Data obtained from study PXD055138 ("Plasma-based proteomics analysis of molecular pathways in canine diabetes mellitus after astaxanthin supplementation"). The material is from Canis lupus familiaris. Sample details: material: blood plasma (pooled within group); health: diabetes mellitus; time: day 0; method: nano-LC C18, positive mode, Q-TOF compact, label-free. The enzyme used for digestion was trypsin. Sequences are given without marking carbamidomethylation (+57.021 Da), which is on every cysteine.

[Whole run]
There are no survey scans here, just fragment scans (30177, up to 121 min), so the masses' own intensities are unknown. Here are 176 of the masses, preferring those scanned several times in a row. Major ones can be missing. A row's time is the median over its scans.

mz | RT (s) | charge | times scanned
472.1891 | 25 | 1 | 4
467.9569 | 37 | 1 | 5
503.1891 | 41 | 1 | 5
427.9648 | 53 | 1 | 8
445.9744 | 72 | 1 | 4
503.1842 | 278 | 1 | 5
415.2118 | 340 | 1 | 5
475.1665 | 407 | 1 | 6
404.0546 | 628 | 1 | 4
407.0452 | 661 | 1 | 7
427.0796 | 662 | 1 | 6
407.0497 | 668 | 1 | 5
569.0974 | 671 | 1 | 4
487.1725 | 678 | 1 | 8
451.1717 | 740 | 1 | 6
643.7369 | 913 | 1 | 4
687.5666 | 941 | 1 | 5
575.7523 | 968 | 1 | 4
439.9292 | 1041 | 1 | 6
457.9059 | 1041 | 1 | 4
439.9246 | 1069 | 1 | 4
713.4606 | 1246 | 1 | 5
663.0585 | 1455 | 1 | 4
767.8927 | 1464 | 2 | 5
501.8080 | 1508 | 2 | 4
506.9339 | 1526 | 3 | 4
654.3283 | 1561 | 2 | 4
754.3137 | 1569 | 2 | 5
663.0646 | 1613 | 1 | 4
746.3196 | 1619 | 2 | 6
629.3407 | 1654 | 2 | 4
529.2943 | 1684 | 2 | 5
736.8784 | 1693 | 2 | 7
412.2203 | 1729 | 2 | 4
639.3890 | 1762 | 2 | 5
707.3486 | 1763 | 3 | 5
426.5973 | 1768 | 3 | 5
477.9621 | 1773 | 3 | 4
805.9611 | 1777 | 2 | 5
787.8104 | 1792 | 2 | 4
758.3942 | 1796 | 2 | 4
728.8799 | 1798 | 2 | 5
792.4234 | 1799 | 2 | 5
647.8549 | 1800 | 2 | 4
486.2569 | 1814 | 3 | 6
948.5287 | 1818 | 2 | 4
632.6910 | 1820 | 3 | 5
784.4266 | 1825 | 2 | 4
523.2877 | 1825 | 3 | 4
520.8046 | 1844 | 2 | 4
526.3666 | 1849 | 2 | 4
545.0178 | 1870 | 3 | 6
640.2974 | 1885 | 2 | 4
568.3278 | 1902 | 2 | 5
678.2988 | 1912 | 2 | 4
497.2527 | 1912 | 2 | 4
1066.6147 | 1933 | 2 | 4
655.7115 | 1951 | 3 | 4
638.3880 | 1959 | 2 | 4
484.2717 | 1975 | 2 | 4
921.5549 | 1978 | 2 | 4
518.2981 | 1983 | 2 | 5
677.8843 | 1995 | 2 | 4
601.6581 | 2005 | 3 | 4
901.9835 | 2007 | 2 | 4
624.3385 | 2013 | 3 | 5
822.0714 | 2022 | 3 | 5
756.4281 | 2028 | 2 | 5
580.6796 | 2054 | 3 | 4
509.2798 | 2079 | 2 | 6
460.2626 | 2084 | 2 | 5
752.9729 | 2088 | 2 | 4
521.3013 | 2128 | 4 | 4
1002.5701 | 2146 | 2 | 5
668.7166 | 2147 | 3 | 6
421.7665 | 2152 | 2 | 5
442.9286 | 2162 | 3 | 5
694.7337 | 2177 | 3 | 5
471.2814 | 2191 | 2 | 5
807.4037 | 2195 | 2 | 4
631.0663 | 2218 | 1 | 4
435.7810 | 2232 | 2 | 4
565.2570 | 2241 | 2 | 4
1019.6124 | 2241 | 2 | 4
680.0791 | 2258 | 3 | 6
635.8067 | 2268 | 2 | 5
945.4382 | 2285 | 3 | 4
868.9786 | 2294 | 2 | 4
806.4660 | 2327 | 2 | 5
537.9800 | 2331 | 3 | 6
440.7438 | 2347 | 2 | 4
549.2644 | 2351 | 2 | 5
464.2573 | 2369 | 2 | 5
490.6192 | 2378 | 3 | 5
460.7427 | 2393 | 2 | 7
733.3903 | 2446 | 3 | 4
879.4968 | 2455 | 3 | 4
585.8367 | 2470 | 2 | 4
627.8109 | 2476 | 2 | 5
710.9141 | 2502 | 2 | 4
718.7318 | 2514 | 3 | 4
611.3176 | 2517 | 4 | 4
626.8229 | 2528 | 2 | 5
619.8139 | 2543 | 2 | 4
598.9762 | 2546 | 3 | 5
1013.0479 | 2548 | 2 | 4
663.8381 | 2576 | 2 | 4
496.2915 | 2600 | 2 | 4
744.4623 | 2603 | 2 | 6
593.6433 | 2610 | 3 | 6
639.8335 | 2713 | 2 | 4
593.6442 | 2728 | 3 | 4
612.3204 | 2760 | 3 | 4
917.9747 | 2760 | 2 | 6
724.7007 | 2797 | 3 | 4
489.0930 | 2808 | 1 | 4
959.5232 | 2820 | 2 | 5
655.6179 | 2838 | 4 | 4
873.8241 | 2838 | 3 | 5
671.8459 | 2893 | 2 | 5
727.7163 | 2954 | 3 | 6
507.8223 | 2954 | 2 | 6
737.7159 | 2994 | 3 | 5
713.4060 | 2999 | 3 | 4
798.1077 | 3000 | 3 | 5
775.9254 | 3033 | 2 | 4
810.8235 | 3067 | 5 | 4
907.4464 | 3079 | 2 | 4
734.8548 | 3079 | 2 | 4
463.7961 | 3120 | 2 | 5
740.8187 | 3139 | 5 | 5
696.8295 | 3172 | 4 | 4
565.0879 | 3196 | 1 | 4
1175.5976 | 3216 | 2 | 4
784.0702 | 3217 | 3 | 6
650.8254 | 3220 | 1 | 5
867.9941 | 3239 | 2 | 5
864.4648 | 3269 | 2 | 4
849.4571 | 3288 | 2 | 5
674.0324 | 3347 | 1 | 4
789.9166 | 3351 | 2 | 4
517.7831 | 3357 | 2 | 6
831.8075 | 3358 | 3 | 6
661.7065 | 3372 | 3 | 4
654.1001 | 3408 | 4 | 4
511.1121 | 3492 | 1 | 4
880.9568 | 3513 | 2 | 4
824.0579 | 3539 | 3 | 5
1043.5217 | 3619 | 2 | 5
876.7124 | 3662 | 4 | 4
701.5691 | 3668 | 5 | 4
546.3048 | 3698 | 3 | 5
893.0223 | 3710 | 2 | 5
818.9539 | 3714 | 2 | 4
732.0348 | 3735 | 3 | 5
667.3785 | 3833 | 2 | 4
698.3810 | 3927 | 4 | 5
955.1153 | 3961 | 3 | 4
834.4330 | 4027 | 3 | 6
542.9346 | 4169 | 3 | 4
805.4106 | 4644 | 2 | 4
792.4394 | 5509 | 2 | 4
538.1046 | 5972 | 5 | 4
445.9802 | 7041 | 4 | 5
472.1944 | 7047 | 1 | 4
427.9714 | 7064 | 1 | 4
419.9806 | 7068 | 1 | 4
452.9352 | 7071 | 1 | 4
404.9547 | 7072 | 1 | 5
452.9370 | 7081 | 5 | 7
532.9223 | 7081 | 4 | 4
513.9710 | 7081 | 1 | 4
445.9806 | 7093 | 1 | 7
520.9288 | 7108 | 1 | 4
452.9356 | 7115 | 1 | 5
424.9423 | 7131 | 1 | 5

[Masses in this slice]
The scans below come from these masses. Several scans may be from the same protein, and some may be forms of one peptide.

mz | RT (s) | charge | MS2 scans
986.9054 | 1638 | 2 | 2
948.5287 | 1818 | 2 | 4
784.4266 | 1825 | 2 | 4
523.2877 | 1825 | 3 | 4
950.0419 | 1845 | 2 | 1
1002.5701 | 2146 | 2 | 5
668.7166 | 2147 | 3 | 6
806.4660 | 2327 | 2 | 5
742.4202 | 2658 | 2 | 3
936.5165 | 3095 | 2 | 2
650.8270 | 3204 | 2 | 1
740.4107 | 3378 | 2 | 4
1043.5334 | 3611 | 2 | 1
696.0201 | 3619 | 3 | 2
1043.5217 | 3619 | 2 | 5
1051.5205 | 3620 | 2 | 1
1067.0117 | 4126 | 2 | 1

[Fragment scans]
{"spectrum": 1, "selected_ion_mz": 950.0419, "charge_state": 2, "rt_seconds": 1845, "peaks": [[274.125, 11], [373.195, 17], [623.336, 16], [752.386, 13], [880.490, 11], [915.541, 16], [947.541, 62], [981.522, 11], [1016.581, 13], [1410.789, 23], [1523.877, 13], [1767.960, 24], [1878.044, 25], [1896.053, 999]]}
ID: LCVLHEKTPVSERVTK via the M+3 peak 90%
Source protein: Albumin (ALB, P49822)
Annotation: y8 = 915.541, y9 = 1016.581, y12 = 1410.789, y13 = 1523.877, b2 = 274.125, b3 = 373.195, b5 = 623.336, b6 = 752.386, b7 = 880.490, b8 = 981.522, precursor = 1896.053

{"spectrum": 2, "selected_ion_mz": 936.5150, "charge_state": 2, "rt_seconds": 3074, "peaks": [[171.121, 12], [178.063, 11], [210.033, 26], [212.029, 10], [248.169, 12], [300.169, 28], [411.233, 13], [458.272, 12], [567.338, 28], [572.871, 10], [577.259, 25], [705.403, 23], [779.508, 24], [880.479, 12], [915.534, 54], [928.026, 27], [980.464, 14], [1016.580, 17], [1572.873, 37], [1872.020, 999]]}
ID: LGEYGFQNALLVRYTK 90%
Source protein: Albumin (ALB, P49822)
Annotation: y2 = 248.169, y3 = 411.233, y4 = 567.338, y6 = 779.508, y12 2+ = 705.403, y13 = 1572.873, b2 = 171.121, b3 = 300.169, b9 = 980.464, precursor-NH3 2+ = 928.026

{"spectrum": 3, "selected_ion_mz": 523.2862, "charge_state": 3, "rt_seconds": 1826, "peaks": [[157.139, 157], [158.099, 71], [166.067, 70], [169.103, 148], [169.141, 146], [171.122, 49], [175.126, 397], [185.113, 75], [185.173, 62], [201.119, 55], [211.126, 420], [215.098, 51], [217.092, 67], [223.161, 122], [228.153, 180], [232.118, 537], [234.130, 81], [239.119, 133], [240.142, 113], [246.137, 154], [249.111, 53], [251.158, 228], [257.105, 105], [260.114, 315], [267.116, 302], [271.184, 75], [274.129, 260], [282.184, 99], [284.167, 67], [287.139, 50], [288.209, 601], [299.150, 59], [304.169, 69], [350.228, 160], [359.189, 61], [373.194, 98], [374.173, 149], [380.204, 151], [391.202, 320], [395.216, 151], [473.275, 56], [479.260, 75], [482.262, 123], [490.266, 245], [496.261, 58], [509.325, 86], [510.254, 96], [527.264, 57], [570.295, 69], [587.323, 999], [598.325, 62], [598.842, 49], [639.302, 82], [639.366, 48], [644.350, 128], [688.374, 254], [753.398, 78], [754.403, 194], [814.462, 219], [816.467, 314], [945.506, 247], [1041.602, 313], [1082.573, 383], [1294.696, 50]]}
ID: LCVLHEKTPVSER 99%
Source protein: Albumin (ALB, P49822)
Annotation: y1 = 175.126, y2 = 304.169, y3 = 391.202, y4 = 490.266, y5 = 587.323, y6 = 688.374, y7 = 816.467, y8 = 945.506, y8 2+ = 473.275, y9 = 1082.573, y10 2+ = 598.325, y11 = 1294.696, b2 = 274.129, b3 = 373.194, y1-NH3 = 158.099, y2-NH3 = 287.139, y3-NH3 = 374.173, y5-NH3 = 570.295, y11-NH3 2+ = 639.366, b8-H2O 2+ = 482.262, a2 = 246.137, int LH-CO = 223.161, int CV-CO = 232.118, int HE-CO = 239.119, int LH = 251.158, int CV = 260.114, int HE = 267.116, int PVS = 284.167, int VLH = 350.228, int LHE = 380.204, int VLHE = 479.260, int HEKT = 496.261, int CVLH = 510.254

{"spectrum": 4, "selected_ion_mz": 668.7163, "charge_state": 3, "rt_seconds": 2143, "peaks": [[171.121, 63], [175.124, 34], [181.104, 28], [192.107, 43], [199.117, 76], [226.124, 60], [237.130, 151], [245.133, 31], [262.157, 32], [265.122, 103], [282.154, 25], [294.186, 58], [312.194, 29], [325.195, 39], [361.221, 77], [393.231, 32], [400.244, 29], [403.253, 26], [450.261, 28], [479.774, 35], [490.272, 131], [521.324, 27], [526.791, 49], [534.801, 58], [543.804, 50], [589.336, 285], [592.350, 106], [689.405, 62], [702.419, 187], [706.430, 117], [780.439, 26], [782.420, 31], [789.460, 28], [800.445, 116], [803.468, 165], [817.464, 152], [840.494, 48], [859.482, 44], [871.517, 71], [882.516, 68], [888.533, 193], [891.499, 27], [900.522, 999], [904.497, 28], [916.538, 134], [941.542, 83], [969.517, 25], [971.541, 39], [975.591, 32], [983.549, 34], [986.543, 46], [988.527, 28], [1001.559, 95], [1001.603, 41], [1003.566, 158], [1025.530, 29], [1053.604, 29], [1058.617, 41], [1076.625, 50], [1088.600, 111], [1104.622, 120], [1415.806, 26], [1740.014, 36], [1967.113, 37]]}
ID: YTKKAPQVSTPTLVEVSR 99%
Source protein: Albumin (ALB, P49822)
Annotation: y1 = 175.124, y2 = 262.157, y3 = 361.221, y4 = 490.272, y5 = 589.336, y6 = 702.419, y7 = 803.468, y8 = 900.522, y9 = 1001.559, y10 = 1088.600, y16 = 1740.014, b2 = 265.122, b4 = 521.324, b5 = 592.350, b6 = 689.405, b7 = 817.464, b8 = 916.538, b9 = 1003.566, b10 = 1104.622, b13 = 1415.806, y2-NH3 = 245.133, y7-H2O 2+ = 393.231, y8-H2O = 882.516, y9-H2O = 983.549, b7-NH3 = 800.445, b8-NH3 2+ = 450.261, b9-NH3 = 986.543, b10-H2O 2+ = 543.804, a2 = 237.130, a7 = 789.460, a8 = 888.533, a10 = 1076.625, int PQ = 226.124, int PTL-H2O = 294.186, int PTL = 312.194, int PQV = 325.195

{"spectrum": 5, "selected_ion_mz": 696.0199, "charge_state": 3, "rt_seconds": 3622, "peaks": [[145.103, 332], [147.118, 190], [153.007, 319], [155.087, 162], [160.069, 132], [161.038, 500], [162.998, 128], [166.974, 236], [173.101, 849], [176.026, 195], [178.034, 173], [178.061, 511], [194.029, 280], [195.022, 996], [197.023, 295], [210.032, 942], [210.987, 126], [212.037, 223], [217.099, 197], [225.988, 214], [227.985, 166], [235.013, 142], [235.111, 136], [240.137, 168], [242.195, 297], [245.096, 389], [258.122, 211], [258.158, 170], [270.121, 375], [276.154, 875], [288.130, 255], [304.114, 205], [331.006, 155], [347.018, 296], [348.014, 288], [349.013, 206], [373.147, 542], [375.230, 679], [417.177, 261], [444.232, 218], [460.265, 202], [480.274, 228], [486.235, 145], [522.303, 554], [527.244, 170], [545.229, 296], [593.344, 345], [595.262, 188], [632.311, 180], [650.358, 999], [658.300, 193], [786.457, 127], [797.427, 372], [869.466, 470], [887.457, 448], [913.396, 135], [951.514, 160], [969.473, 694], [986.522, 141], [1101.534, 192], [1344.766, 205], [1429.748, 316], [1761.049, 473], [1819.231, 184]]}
ID: ATDEQLKTVMGDFGAFVEK 99%
Source protein: Albumin (ALB, P49822)
Annotation: y1 = 147.118, y2 = 276.154, y3 = 375.230, y4 = 522.303, y5 = 593.344, y6 = 650.358, y7 = 797.427, y9 = 969.473, b3 = 288.130, b4 = 417.177, b5 = 545.229, b6 = 658.300, b8 = 887.457, b8 2+ = 444.232, b9 = 986.522, y2-H2O = 258.158, b2-H2O = 155.087, b3-H2O = 270.121, b8-H2O = 869.466, a2 = 145.103, int KTVM = 460.265

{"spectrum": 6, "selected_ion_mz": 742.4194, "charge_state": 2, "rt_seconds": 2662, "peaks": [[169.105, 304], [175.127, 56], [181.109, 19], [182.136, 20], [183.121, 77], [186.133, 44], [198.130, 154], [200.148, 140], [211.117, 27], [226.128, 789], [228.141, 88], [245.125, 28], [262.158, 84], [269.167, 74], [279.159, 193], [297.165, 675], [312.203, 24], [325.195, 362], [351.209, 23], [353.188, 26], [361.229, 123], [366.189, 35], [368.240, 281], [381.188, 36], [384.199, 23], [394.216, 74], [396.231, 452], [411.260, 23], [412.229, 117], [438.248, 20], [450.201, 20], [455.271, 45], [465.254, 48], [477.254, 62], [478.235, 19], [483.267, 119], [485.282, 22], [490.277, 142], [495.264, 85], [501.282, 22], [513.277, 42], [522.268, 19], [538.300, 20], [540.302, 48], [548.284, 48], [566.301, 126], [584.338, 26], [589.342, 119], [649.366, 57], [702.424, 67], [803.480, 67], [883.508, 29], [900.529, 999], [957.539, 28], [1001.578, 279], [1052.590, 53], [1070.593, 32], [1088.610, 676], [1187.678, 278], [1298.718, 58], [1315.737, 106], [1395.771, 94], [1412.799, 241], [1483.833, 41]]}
Compared with scan 4, the neutral mass is about 520.30 Da lighter. Shared peaks include that scan's y3, y4, y5, y6, y7, y8, y9 and y10. Moved by the same mass: that scan's b6 to 169.105 (b2 here), b7 to 297.165 (b3 here), b8 to 396.231 (b4 here), b9 to 483.267 (b5 here).
ID: APQVSTPTLVEVSR 99%
Source protein: Albumin (ALB, P49822)
Annotation: y1 = 175.127, y2 = 262.158, y3 = 361.229, y4 = 490.277, y5 = 589.342, y6 = 702.424, y7 = 803.480, y8 = 900.529, y9 = 1001.578, y9 2+ = 501.282, y10 = 1088.610, y11 = 1187.678, y12 = 1315.737, y13 = 1412.799, b2 = 169.105, b3 = 297.165, b4 = 396.231, b5 = 483.267, y2-NH3 = 245.125, y8-NH3 = 883.508, y10-H2O = 1070.593, y12-NH3 = 1298.718, y12-H2O 2+ = 649.366, y13-NH3 = 1395.771, b3-H2O = 279.159, b5-H2O = 465.254, b6-H2O = 566.301, a3 = 269.167, a4 = 368.240, a5 = 455.271, precursor = 1483.833, int QV = 228.141, int PQV = 325.195, int PQVS = 412.229, int PQVST = 513.277

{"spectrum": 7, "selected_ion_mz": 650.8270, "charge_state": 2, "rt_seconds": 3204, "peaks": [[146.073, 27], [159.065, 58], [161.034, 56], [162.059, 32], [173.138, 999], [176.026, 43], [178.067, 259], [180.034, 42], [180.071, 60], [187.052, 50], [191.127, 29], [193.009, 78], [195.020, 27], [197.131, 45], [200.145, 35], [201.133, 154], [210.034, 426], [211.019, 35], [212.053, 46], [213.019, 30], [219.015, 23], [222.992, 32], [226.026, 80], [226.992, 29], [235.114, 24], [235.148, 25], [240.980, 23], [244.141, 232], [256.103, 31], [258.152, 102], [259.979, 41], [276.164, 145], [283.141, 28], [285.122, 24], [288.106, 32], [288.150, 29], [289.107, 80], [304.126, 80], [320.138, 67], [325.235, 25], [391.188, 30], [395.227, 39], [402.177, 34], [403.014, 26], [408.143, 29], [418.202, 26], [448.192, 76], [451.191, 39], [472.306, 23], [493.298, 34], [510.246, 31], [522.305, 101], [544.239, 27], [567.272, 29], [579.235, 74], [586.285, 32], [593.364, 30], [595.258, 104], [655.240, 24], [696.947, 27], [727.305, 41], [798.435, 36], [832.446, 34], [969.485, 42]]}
ID: TVMGDFGAFVEK 90%
Source protein: Albumin (ALB, P49822)
Annotation: y2 = 276.164, y4 = 522.305, y9 = 969.485, y2-H2O = 258.152

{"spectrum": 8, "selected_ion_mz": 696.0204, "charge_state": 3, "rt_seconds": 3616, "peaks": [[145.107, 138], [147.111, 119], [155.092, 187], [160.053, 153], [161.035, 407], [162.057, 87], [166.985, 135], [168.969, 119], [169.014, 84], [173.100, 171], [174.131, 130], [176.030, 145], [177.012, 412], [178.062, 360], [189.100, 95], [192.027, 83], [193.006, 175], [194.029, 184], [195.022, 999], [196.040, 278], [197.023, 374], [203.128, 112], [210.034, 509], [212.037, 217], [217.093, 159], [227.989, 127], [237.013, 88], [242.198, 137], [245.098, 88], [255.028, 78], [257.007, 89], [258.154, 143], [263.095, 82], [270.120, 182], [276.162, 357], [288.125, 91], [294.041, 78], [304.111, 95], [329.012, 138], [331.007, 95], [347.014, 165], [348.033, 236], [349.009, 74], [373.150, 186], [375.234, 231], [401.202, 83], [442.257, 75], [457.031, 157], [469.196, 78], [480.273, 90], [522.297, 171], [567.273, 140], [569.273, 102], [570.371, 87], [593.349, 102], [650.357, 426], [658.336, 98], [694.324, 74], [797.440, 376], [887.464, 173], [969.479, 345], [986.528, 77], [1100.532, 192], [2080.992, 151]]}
The same precursor as scan 5 and at about the same time. The peaks in common include scan 5's b9, y2, y3, y4, y5, y6, y7 and y9.
ID: ATDEQLKTVMGDFGAFVEK 99%
Source protein: Albumin (ALB, P49822)
Annotation: y1 = 147.111, y2 = 276.162, y3 = 375.234, y4 = 522.297, y5 = 593.349, y6 = 650.357, y7 = 797.440, y9 = 969.479, y10 = 1100.532, b2 = 173.100, b3 = 288.125, b6 = 658.336, b8 = 887.464, b9 = 986.528, y2-H2O = 258.154, b3-H2O = 270.120

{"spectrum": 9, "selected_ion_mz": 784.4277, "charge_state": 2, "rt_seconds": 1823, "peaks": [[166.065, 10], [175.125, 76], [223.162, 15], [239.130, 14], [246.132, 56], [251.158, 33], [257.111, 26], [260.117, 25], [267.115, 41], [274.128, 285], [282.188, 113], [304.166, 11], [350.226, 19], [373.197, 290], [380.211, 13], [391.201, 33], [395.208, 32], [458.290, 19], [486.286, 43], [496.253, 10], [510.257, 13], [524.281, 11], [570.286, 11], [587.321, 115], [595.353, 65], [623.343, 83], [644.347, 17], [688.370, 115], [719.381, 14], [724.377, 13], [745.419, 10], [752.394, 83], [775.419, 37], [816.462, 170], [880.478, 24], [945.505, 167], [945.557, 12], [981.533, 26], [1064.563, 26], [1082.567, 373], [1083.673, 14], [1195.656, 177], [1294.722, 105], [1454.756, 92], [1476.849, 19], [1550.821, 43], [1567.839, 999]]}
The same neutral mass as scan 3, in a different charge state and at about the same time. Shared peaks include that scan's y2, y3, y5, y6, y7, y8, y9 and y11.
ID: LCVLHEKTPVSER 99%
Source protein: Albumin (ALB, P49822)
Annotation: y1 = 175.125, y2 = 304.166, y3 = 391.201, y5 = 587.321, y6 = 688.370, y7 = 816.462, y8 = 945.505, y9 = 1082.567, y10 = 1195.656, y11 = 1294.722, y12 = 1454.756, b2 = 274.128, b3 = 373.197, b4 = 486.286, b5 = 623.343, b6 = 752.394, b7 = 880.478, b8 = 981.533, y5-NH3 = 570.286, y9-H2O = 1064.563, y12-NH3 2+ = 719.381, a2 = 246.132, a4 = 458.290, a5 = 595.353, precursor-H2O 2+ = 775.419, precursor = 1567.839, int LH-CO = 223.162, int LH = 251.158, int HE = 267.115, int VLH = 350.226, int HEK = 395.208, int HEKT = 496.253, int CVLH = 510.257

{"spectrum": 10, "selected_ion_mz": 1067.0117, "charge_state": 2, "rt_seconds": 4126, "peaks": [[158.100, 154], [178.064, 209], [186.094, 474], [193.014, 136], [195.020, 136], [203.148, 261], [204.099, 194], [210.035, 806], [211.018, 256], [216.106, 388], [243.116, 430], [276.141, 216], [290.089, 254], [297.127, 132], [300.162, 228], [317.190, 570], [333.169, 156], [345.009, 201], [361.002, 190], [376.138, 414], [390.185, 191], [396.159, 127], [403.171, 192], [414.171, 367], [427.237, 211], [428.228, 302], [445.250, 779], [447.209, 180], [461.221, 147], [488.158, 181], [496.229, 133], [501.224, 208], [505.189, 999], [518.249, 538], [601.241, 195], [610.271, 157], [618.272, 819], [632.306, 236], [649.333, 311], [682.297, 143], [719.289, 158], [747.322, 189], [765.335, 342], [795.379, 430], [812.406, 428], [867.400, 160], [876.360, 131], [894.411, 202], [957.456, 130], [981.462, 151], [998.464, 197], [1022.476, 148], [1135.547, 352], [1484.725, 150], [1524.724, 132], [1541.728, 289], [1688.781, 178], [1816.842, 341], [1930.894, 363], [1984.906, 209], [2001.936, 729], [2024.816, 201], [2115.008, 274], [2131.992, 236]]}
ID: TNCELFEKLGEYGFQNAL 99%
Source protein: Albumin (ALB, P49822)
Annotation: y2 = 203.148, y3 = 317.190, y4 = 445.250, y6 = 649.333, y7 = 812.406, y9 = 998.464, b2 = 216.106, b3 = 376.138, b4 = 505.189, b5 = 618.272, b6 = 765.335, b7 = 894.411, b8 = 1022.476, b9 = 1135.547, b12 = 1484.725, b13 = 1541.728, b14 = 1688.781, b15 = 1816.842, b16 = 1930.894, b17 = 2001.936, y3-NH3 = 300.162, y4-H2O = 427.237, y4-NH3 = 428.228, y6-NH3 = 632.306, y7-NH3 = 795.379, y9-NH3 = 981.462, b4-NH3 = 488.158, b5-NH3 = 601.241, b6-H2O = 747.322, b7-H2O = 876.360, b13-NH3 = 1524.724, b16-NH3 2+ = 957.456, b17-NH3 = 1984.906, int NA = 186.094, int QN = 243.116, int FQ = 276.141, int CE = 290.089, int FQN = 390.185, int CEL = 403.171, int GFQN = 447.209, int FQNA = 461.221, int YGFQ = 496.229

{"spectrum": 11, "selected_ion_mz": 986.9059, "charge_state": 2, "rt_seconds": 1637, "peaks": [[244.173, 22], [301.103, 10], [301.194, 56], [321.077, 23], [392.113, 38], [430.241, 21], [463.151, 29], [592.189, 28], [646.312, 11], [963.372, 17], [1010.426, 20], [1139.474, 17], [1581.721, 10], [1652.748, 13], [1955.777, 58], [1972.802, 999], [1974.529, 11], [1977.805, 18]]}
ID: CCAAENKEGCFSEEGPK 99%
Source protein: Albumin (ALB, P49822)
Annotation: y2 = 244.173, y3 = 301.194, y4 = 430.241, y6 = 646.312, y9 = 1010.426, y10 = 1139.474, y14 = 1581.721, y15 = 1652.748, b2 = 321.077, b3 = 392.113, b4 = 463.151, b5 = 592.189, b8 = 963.372, precursor = 1972.802

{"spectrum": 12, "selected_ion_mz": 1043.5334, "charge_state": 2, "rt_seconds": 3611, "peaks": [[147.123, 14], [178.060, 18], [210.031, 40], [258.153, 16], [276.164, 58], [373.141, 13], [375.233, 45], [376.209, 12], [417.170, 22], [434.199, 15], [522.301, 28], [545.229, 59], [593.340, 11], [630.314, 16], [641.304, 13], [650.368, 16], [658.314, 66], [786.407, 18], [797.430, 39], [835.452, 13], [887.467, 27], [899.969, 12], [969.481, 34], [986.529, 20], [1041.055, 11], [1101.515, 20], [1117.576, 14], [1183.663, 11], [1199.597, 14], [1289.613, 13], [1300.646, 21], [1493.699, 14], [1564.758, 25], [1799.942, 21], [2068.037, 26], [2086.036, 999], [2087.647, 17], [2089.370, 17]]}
Same neutral mass as scan 8, at another charge and at about the same time. The peaks in common include scan 8's b9, y2, y3, y4, y5, y6, y7 and y9.
ID: ATDEQLKTVMGDFGAFVEK 99%
Source protein: Albumin (ALB, P49822)
Annotation: y2 = 276.164, y3 = 375.233, y4 = 522.301, y5 = 593.340, y6 = 650.368, y7 = 797.430, y9 = 969.481, y11 = 1199.597, y12 = 1300.646, y15 2+ = 835.452, y16 2+ = 899.969, b4 = 417.170, b5 = 545.229, b6 = 658.314, b7 = 786.407, b8 = 887.467, b9 = 986.529, b10 = 1117.576, b12 = 1289.613, b14 = 1493.699, b15 = 1564.758, y2-H2O = 258.153, a6 = 630.314, precursor = 2086.036, int DEQ = 373.141

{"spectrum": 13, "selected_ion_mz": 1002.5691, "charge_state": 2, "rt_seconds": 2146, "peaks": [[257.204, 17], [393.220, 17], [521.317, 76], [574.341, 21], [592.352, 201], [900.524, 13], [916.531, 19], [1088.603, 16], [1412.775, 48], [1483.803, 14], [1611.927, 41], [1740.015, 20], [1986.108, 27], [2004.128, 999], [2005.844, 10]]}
Same neutral mass as scan 4, in a different charge state and at about the same time. Shared peaks include that scan's b4, b5, b8, y8, y10 and y16.
ID: YTKKAPQVSTPTLVEVSR 90%
Source protein: Albumin (ALB, P49822)
Annotation: y8 = 900.524, y10 = 1088.603, y13 = 1412.775, y14 = 1483.803, y15 = 1611.927, y16 = 1740.015, b3 = 393.220, b4 = 521.317, b5 = 592.352, b8 = 916.531, b5-H2O = 574.341, precursor = 2004.128

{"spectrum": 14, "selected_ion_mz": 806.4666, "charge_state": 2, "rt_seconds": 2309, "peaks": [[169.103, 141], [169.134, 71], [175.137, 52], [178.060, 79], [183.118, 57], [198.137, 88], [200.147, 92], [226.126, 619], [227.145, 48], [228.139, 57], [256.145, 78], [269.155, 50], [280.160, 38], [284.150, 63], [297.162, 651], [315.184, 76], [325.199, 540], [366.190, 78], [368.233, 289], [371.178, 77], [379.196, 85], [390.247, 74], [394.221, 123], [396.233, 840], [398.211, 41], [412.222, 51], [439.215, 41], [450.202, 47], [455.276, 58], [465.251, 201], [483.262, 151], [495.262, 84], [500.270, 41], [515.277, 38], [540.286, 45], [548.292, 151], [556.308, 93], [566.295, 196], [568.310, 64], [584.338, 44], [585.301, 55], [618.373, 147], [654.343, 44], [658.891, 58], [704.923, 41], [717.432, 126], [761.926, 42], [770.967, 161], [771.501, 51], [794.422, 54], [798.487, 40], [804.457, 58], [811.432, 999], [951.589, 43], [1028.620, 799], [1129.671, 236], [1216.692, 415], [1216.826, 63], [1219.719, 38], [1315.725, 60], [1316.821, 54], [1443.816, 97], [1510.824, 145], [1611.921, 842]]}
Against scan 6, the neutral mass is about 128.09 Da heavier. Recurring here: that scan's b2, b3, b4 and b5. Moved by the same mass: scan 6's y2 to 390.247 (y3 here), y4 to 618.373 (y5 here), y5 to 717.432 (y6 here), y8 to 1028.620 (y9 here), y9 to 1129.671 (y10 here).
ID: APQVSTPTLVEVSRK 99%
Source protein: Albumin (ALB, P49822)
Annotation: y3 = 390.247, y5 = 618.373, y6 = 717.432, y9 = 1028.620, y10 = 1129.671, y11 = 1216.692, y12 = 1315.725, y13 = 1443.816, y14 2+ = 770.967, b2 = 169.103, b3 = 297.162, b4 = 396.233, b5 = 483.262, y10-H2O 2+ = 556.308, y14-H2O 2+ = 761.926, b4-NH3 = 379.196, b5-H2O = 465.251, b6-H2O = 566.295, a3 = 269.155, a4 = 368.233, precursor = 1611.921, int QV = 228.139, int PQVS = 412.222

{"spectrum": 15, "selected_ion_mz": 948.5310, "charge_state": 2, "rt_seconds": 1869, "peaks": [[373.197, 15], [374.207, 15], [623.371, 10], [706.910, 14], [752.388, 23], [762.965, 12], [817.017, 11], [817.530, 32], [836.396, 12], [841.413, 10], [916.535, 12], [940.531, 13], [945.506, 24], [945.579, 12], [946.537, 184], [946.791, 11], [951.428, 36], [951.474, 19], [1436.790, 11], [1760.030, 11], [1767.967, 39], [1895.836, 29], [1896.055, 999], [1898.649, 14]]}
ID: LCVLHEKTPVSERVTK 60%; alternatively anything else 40%
Source protein: Albumin (ALB, P49822), if the peptide is right
Annotation: b3 = 373.197, b6 = 752.388, precursor = 1896.055

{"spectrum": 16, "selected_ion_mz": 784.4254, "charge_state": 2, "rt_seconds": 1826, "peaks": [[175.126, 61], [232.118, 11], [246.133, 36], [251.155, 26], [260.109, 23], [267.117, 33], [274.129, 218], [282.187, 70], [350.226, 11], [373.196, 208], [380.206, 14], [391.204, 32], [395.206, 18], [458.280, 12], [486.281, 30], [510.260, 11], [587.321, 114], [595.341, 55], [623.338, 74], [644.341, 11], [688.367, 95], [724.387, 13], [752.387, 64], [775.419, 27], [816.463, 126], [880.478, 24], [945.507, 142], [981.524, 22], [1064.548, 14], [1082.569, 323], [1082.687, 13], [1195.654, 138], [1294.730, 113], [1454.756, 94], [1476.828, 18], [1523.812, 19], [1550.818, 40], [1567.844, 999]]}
Same neutral mass as scan 3, at another charge and at about the same time. Recurring here: that scan's b2, b3, y3, y5, y6, y7, y8 and y9.
ID: LCVLHEKTPVSER 99%
Source protein: Albumin (ALB, P49822)
Annotation: y3 = 391.204, y5 = 587.321, y6 = 688.367, y7 = 816.463, y8 = 945.507, y9 = 1082.569, y10 = 1195.654, y11 = 1294.730, y12 = 1454.756, b2 = 274.129, b3 = 373.196, b4 = 486.281, b5 = 623.338, b6 = 752.387, b7 = 880.478, b8 = 981.524, y9-H2O = 1064.548, a2 = 246.133, a4 = 458.280, a5 = 595.341, a6 = 724.387, precursor-H2O 2+ = 775.419, precursor = 1567.844, int CV-CO = 232.118, int LH = 251.155, int CV = 260.109, int VLH = 350.226, int HEK = 395.206, int CVLH = 510.260

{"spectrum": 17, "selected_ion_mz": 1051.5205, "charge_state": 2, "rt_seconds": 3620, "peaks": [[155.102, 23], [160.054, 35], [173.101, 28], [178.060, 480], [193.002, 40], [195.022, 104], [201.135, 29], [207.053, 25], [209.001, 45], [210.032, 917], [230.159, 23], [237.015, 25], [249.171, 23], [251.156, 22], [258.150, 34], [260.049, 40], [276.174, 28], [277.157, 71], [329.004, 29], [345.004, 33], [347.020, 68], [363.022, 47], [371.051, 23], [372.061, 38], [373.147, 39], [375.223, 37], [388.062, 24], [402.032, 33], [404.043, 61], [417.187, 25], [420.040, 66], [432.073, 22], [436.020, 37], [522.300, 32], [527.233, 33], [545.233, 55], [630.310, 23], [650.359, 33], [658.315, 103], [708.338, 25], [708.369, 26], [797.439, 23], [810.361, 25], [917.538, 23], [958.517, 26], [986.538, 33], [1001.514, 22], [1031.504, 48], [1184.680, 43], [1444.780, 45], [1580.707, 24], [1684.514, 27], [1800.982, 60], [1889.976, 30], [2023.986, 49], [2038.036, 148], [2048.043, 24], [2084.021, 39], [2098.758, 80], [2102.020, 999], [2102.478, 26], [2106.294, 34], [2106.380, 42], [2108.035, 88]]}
Relative to scan 12, this peptide measures about 15.97 Da heavier. The peaks in common include that scan's b5, b6, b9, y3, y4, y6 and y7. Shifted by that mass: scan 12's b15 to 1580.707.
ID: ATDEQLKTVM[Oxidation]GDFGAFVEK 90%
Source protein: Albumin (ALB, P49822)
Annotation: y3 = 375.223, y4 = 522.300, y6 = 650.359, y7 = 797.439, y13 = 1444.780, b2 = 173.101, b5 = 545.233, b6 = 658.315, b9 = 986.538, b15 = 1580.707, y2-H2O = 258.150, b5-H2O = 527.233, a6 = 630.310, precursor = 2102.020

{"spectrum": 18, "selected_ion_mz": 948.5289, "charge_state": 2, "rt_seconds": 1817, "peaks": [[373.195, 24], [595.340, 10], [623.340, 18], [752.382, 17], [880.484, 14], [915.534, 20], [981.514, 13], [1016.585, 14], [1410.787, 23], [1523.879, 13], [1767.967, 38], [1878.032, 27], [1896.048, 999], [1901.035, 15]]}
Compared with scan 9, the neutral mass is about 328.20 Da heavier. Recurring here: scan 9's b3, b5, b6 and b7. Shifted by that mass: that scan's y5 to 915.534 (y8 here), y6 to 1016.585 (y9 here), y9 to 1410.787 (y12 here), y10 to 1523.879 (y13 here).
ID: LCVLHEKTPVSERVTK 90%
Source protein: Albumin (ALB, P49822)
Annotation: y8 = 915.534, y9 = 1016.585, y12 = 1410.787, y13 = 1523.879, b3 = 373.195, b5 = 623.340, b6 = 752.382, b7 = 880.484, a5 = 595.340, precursor = 1896.048

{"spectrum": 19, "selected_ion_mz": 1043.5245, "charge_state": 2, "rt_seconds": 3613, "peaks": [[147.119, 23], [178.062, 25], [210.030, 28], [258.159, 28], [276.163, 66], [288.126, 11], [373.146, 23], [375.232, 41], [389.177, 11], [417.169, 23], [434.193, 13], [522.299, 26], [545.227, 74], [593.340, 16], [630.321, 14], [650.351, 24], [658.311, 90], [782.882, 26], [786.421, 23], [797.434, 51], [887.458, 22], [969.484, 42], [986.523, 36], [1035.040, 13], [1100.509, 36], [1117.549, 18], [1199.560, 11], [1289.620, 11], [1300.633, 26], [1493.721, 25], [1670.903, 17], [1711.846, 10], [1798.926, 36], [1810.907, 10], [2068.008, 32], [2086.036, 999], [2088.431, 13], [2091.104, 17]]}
Same neutral mass as scan 5, in a different charge state and at about the same time. The peaks in common include that scan's y1, y2, y3, y4, y5, y6, y7 and y9.
ID: ATDEQLKTVMGDFGAFVEK 99%
Source protein: Albumin (ALB, P49822)
Annotation: y1 = 147.119, y2 = 276.163, y3 = 375.232, y4 = 522.299, y5 = 593.340, y6 = 650.351, y7 = 797.434, y9 = 969.484, y10 = 1100.509, y11 = 1199.560, y12 = 1300.633, y16 = 1798.926, b3 = 288.126, b4 = 417.169, b5 = 545.227, b6 = 658.311, b7 = 786.421, b8 = 887.458, b9 = 986.523, b10 = 1117.549, b12 = 1289.620, b14 = 1493.721, b15 2+ = 782.882, b16 = 1711.846, b17 = 1810.907, a4 = 389.177, a6 = 630.321, precursor-NH3 2+ = 1035.040, precursor = 2086.036, int DEQ = 373.146

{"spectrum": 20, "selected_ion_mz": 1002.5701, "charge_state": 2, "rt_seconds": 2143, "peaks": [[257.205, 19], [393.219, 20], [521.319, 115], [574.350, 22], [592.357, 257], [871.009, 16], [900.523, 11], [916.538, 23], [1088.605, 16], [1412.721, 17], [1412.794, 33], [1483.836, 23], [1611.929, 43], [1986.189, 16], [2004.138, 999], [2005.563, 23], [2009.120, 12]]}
The same neutral mass as scan 4, at another charge and at about the same time. Recurring here: that scan's b4, b5, b8, y8 and y10.
ID: YTKKAPQVSTPTLVEVSR 90%
Source protein: Albumin (ALB, P49822)
Annotation: y8 = 900.523, y10 = 1088.605, y13 = 1412.794, y14 = 1483.836, y15 = 1611.929, b3 = 393.219, b4 = 521.319, b5 = 592.357, b8 = 916.538, b5-H2O = 574.350, precursor = 2004.138

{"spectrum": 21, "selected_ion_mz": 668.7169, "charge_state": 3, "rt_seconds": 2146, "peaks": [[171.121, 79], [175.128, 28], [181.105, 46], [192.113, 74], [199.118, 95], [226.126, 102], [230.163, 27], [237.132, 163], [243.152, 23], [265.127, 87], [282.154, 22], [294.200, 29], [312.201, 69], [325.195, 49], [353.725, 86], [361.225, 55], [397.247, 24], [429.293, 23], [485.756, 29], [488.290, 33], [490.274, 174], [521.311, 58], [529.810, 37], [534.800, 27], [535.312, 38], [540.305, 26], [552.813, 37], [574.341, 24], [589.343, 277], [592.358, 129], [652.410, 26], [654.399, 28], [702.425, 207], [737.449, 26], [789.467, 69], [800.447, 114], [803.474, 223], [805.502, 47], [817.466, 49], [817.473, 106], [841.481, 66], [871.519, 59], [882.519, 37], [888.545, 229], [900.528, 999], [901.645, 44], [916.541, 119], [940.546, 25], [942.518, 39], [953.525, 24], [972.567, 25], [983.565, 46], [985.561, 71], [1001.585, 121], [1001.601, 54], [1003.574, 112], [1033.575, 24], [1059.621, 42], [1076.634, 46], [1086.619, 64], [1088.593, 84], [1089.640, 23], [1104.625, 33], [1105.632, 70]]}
The same precursor as scan 4 and at about the same time. The peaks in common include that scan's b10, y3, y4, y5, y6, y7, y8 and y10.
ID: YTKKAPQVSTPTLVEVSR 99%
Source protein: Albumin (ALB, P49822)
Annotation: y3 = 361.225, y4 = 490.274, y5 = 589.343, y6 = 702.425, y7 = 803.474, y8 = 900.528, y9 = 1001.585, y10 = 1088.593, b2 = 265.127, b4 = 521.311, b5 = 592.358, b7 = 817.466, b8 = 916.541, b9 = 1003.574, b10 = 1104.625, b10 2+ = 552.813, y8-H2O = 882.519, y9-H2O = 983.565, b5-H2O = 574.341, b7-NH3 = 800.447, b9-H2O = 985.561, b10-H2O = 1086.619, a2 = 237.132, a7 = 789.467, a8 = 888.545, a10 = 1076.634, int PQ = 226.126, int PTL = 312.201, int PQV = 325.195, int TKKA = 429.293, int PTLVE = 540.305

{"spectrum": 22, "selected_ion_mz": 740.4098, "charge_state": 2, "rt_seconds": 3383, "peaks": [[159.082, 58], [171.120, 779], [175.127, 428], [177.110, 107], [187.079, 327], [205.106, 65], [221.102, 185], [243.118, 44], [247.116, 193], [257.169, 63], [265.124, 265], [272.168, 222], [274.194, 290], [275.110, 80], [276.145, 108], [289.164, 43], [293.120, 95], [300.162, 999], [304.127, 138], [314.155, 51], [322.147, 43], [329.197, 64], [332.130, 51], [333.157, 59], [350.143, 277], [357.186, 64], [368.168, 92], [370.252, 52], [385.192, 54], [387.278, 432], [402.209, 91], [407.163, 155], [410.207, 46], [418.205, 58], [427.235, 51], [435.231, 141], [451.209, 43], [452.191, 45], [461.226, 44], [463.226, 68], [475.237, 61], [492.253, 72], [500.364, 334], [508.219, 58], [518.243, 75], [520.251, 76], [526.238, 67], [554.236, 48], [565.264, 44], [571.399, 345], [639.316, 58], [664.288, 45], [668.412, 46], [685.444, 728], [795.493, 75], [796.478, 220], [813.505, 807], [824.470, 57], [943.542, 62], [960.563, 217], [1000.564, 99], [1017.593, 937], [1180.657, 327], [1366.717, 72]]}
Compared with scan 2, the neutral mass is about 392.21 Da lighter. Recurring here: that scan's b2 and b3. Shifted by that mass: that scan's y4 to 175.127 (y1 here), y13 to 1180.657 (y10 here).
ID: LGEYGFQNALLVR 80%; alternatively LGEYGFQNALIVR 15%
The sequence fits with Ile and with Leu.
Source protein: Albumin (ALB, P49822)
Annotation (first sequence): y1 = 175.127, y2 = 274.194, y3 = 387.278, y4 = 500.364, y5 = 571.399, y6 = 685.444, y7 = 813.505, y8 = 960.563, y9 = 1017.593, y10 = 1180.657, y12 = 1366.717, b2 = 171.120, b3 = 300.162, b4 = 463.226, b5 = 520.251, y2-NH3 = 257.169, y3-NH3 = 370.252, y6-NH3 = 668.412, y7-NH3 = 796.478, y8-NH3 = 943.542, y9-NH3 = 1000.564, a3 = 272.168, a4 = 435.231, a5 = 492.253, int EY-CO = 265.124, int EY-H2O = 275.110, int EY = 293.120, int QNA = 314.155, int GEY-H2O = 332.130, int GFQ = 333.157, int GEY = 350.143, int YGF = 368.168, int GEYG = 407.163, int QNAL = 427.235, int FQNA = 461.226

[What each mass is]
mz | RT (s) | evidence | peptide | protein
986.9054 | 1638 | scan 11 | CCAAENKEGCFSEEGPK | ALB
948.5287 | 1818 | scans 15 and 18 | LCVLHEKTPVSERVTK | ALB
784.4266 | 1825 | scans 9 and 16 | LCVLHEKTPVSER | ALB
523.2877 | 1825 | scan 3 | LCVLHEKTPVSER | ALB
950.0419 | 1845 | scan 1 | LCVLHEKTPVSERVTK via the M+3 peak | ALB
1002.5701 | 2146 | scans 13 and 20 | YTKKAPQVSTPTLVEVSR | ALB
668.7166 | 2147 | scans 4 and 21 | YTKKAPQVSTPTLVEVSR | ALB
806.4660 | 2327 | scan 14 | APQVSTPTLVEVSRK | ALB
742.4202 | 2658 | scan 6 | APQVSTPTLVEVSR | ALB
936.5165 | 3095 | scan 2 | LGEYGFQNALLVRYTK | ALB
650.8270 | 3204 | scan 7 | TVMGDFGAFVEK | ALB
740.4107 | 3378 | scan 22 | LGEYGFQNALLVR (I or L uncertain) | ALB
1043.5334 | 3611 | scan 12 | ATDEQLKTVMGDFGAFVEK | ALB
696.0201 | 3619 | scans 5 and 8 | ATDEQLKTVMGDFGAFVEK | ALB
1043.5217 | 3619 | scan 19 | ATDEQLKTVMGDFGAFVEK | ALB
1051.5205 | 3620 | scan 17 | ATDEQLKTVM[Oxidation]GDFGAFVEK | ALB
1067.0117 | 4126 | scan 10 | TNCELFEKLGEYGFQNAL | ALB

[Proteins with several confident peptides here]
- Scans 1, 2, 3, 4, 5, 6, 7, 8, 9, 10, 11, 12, 13, 14, 16, 17, 18, 19, 20, 21 and 22: 11 peptides of Albumin (ALB, P49822). These scans cover residues 414-453, 484-499 and 563-598 of its 608 residues. Scan 15 may belong here too.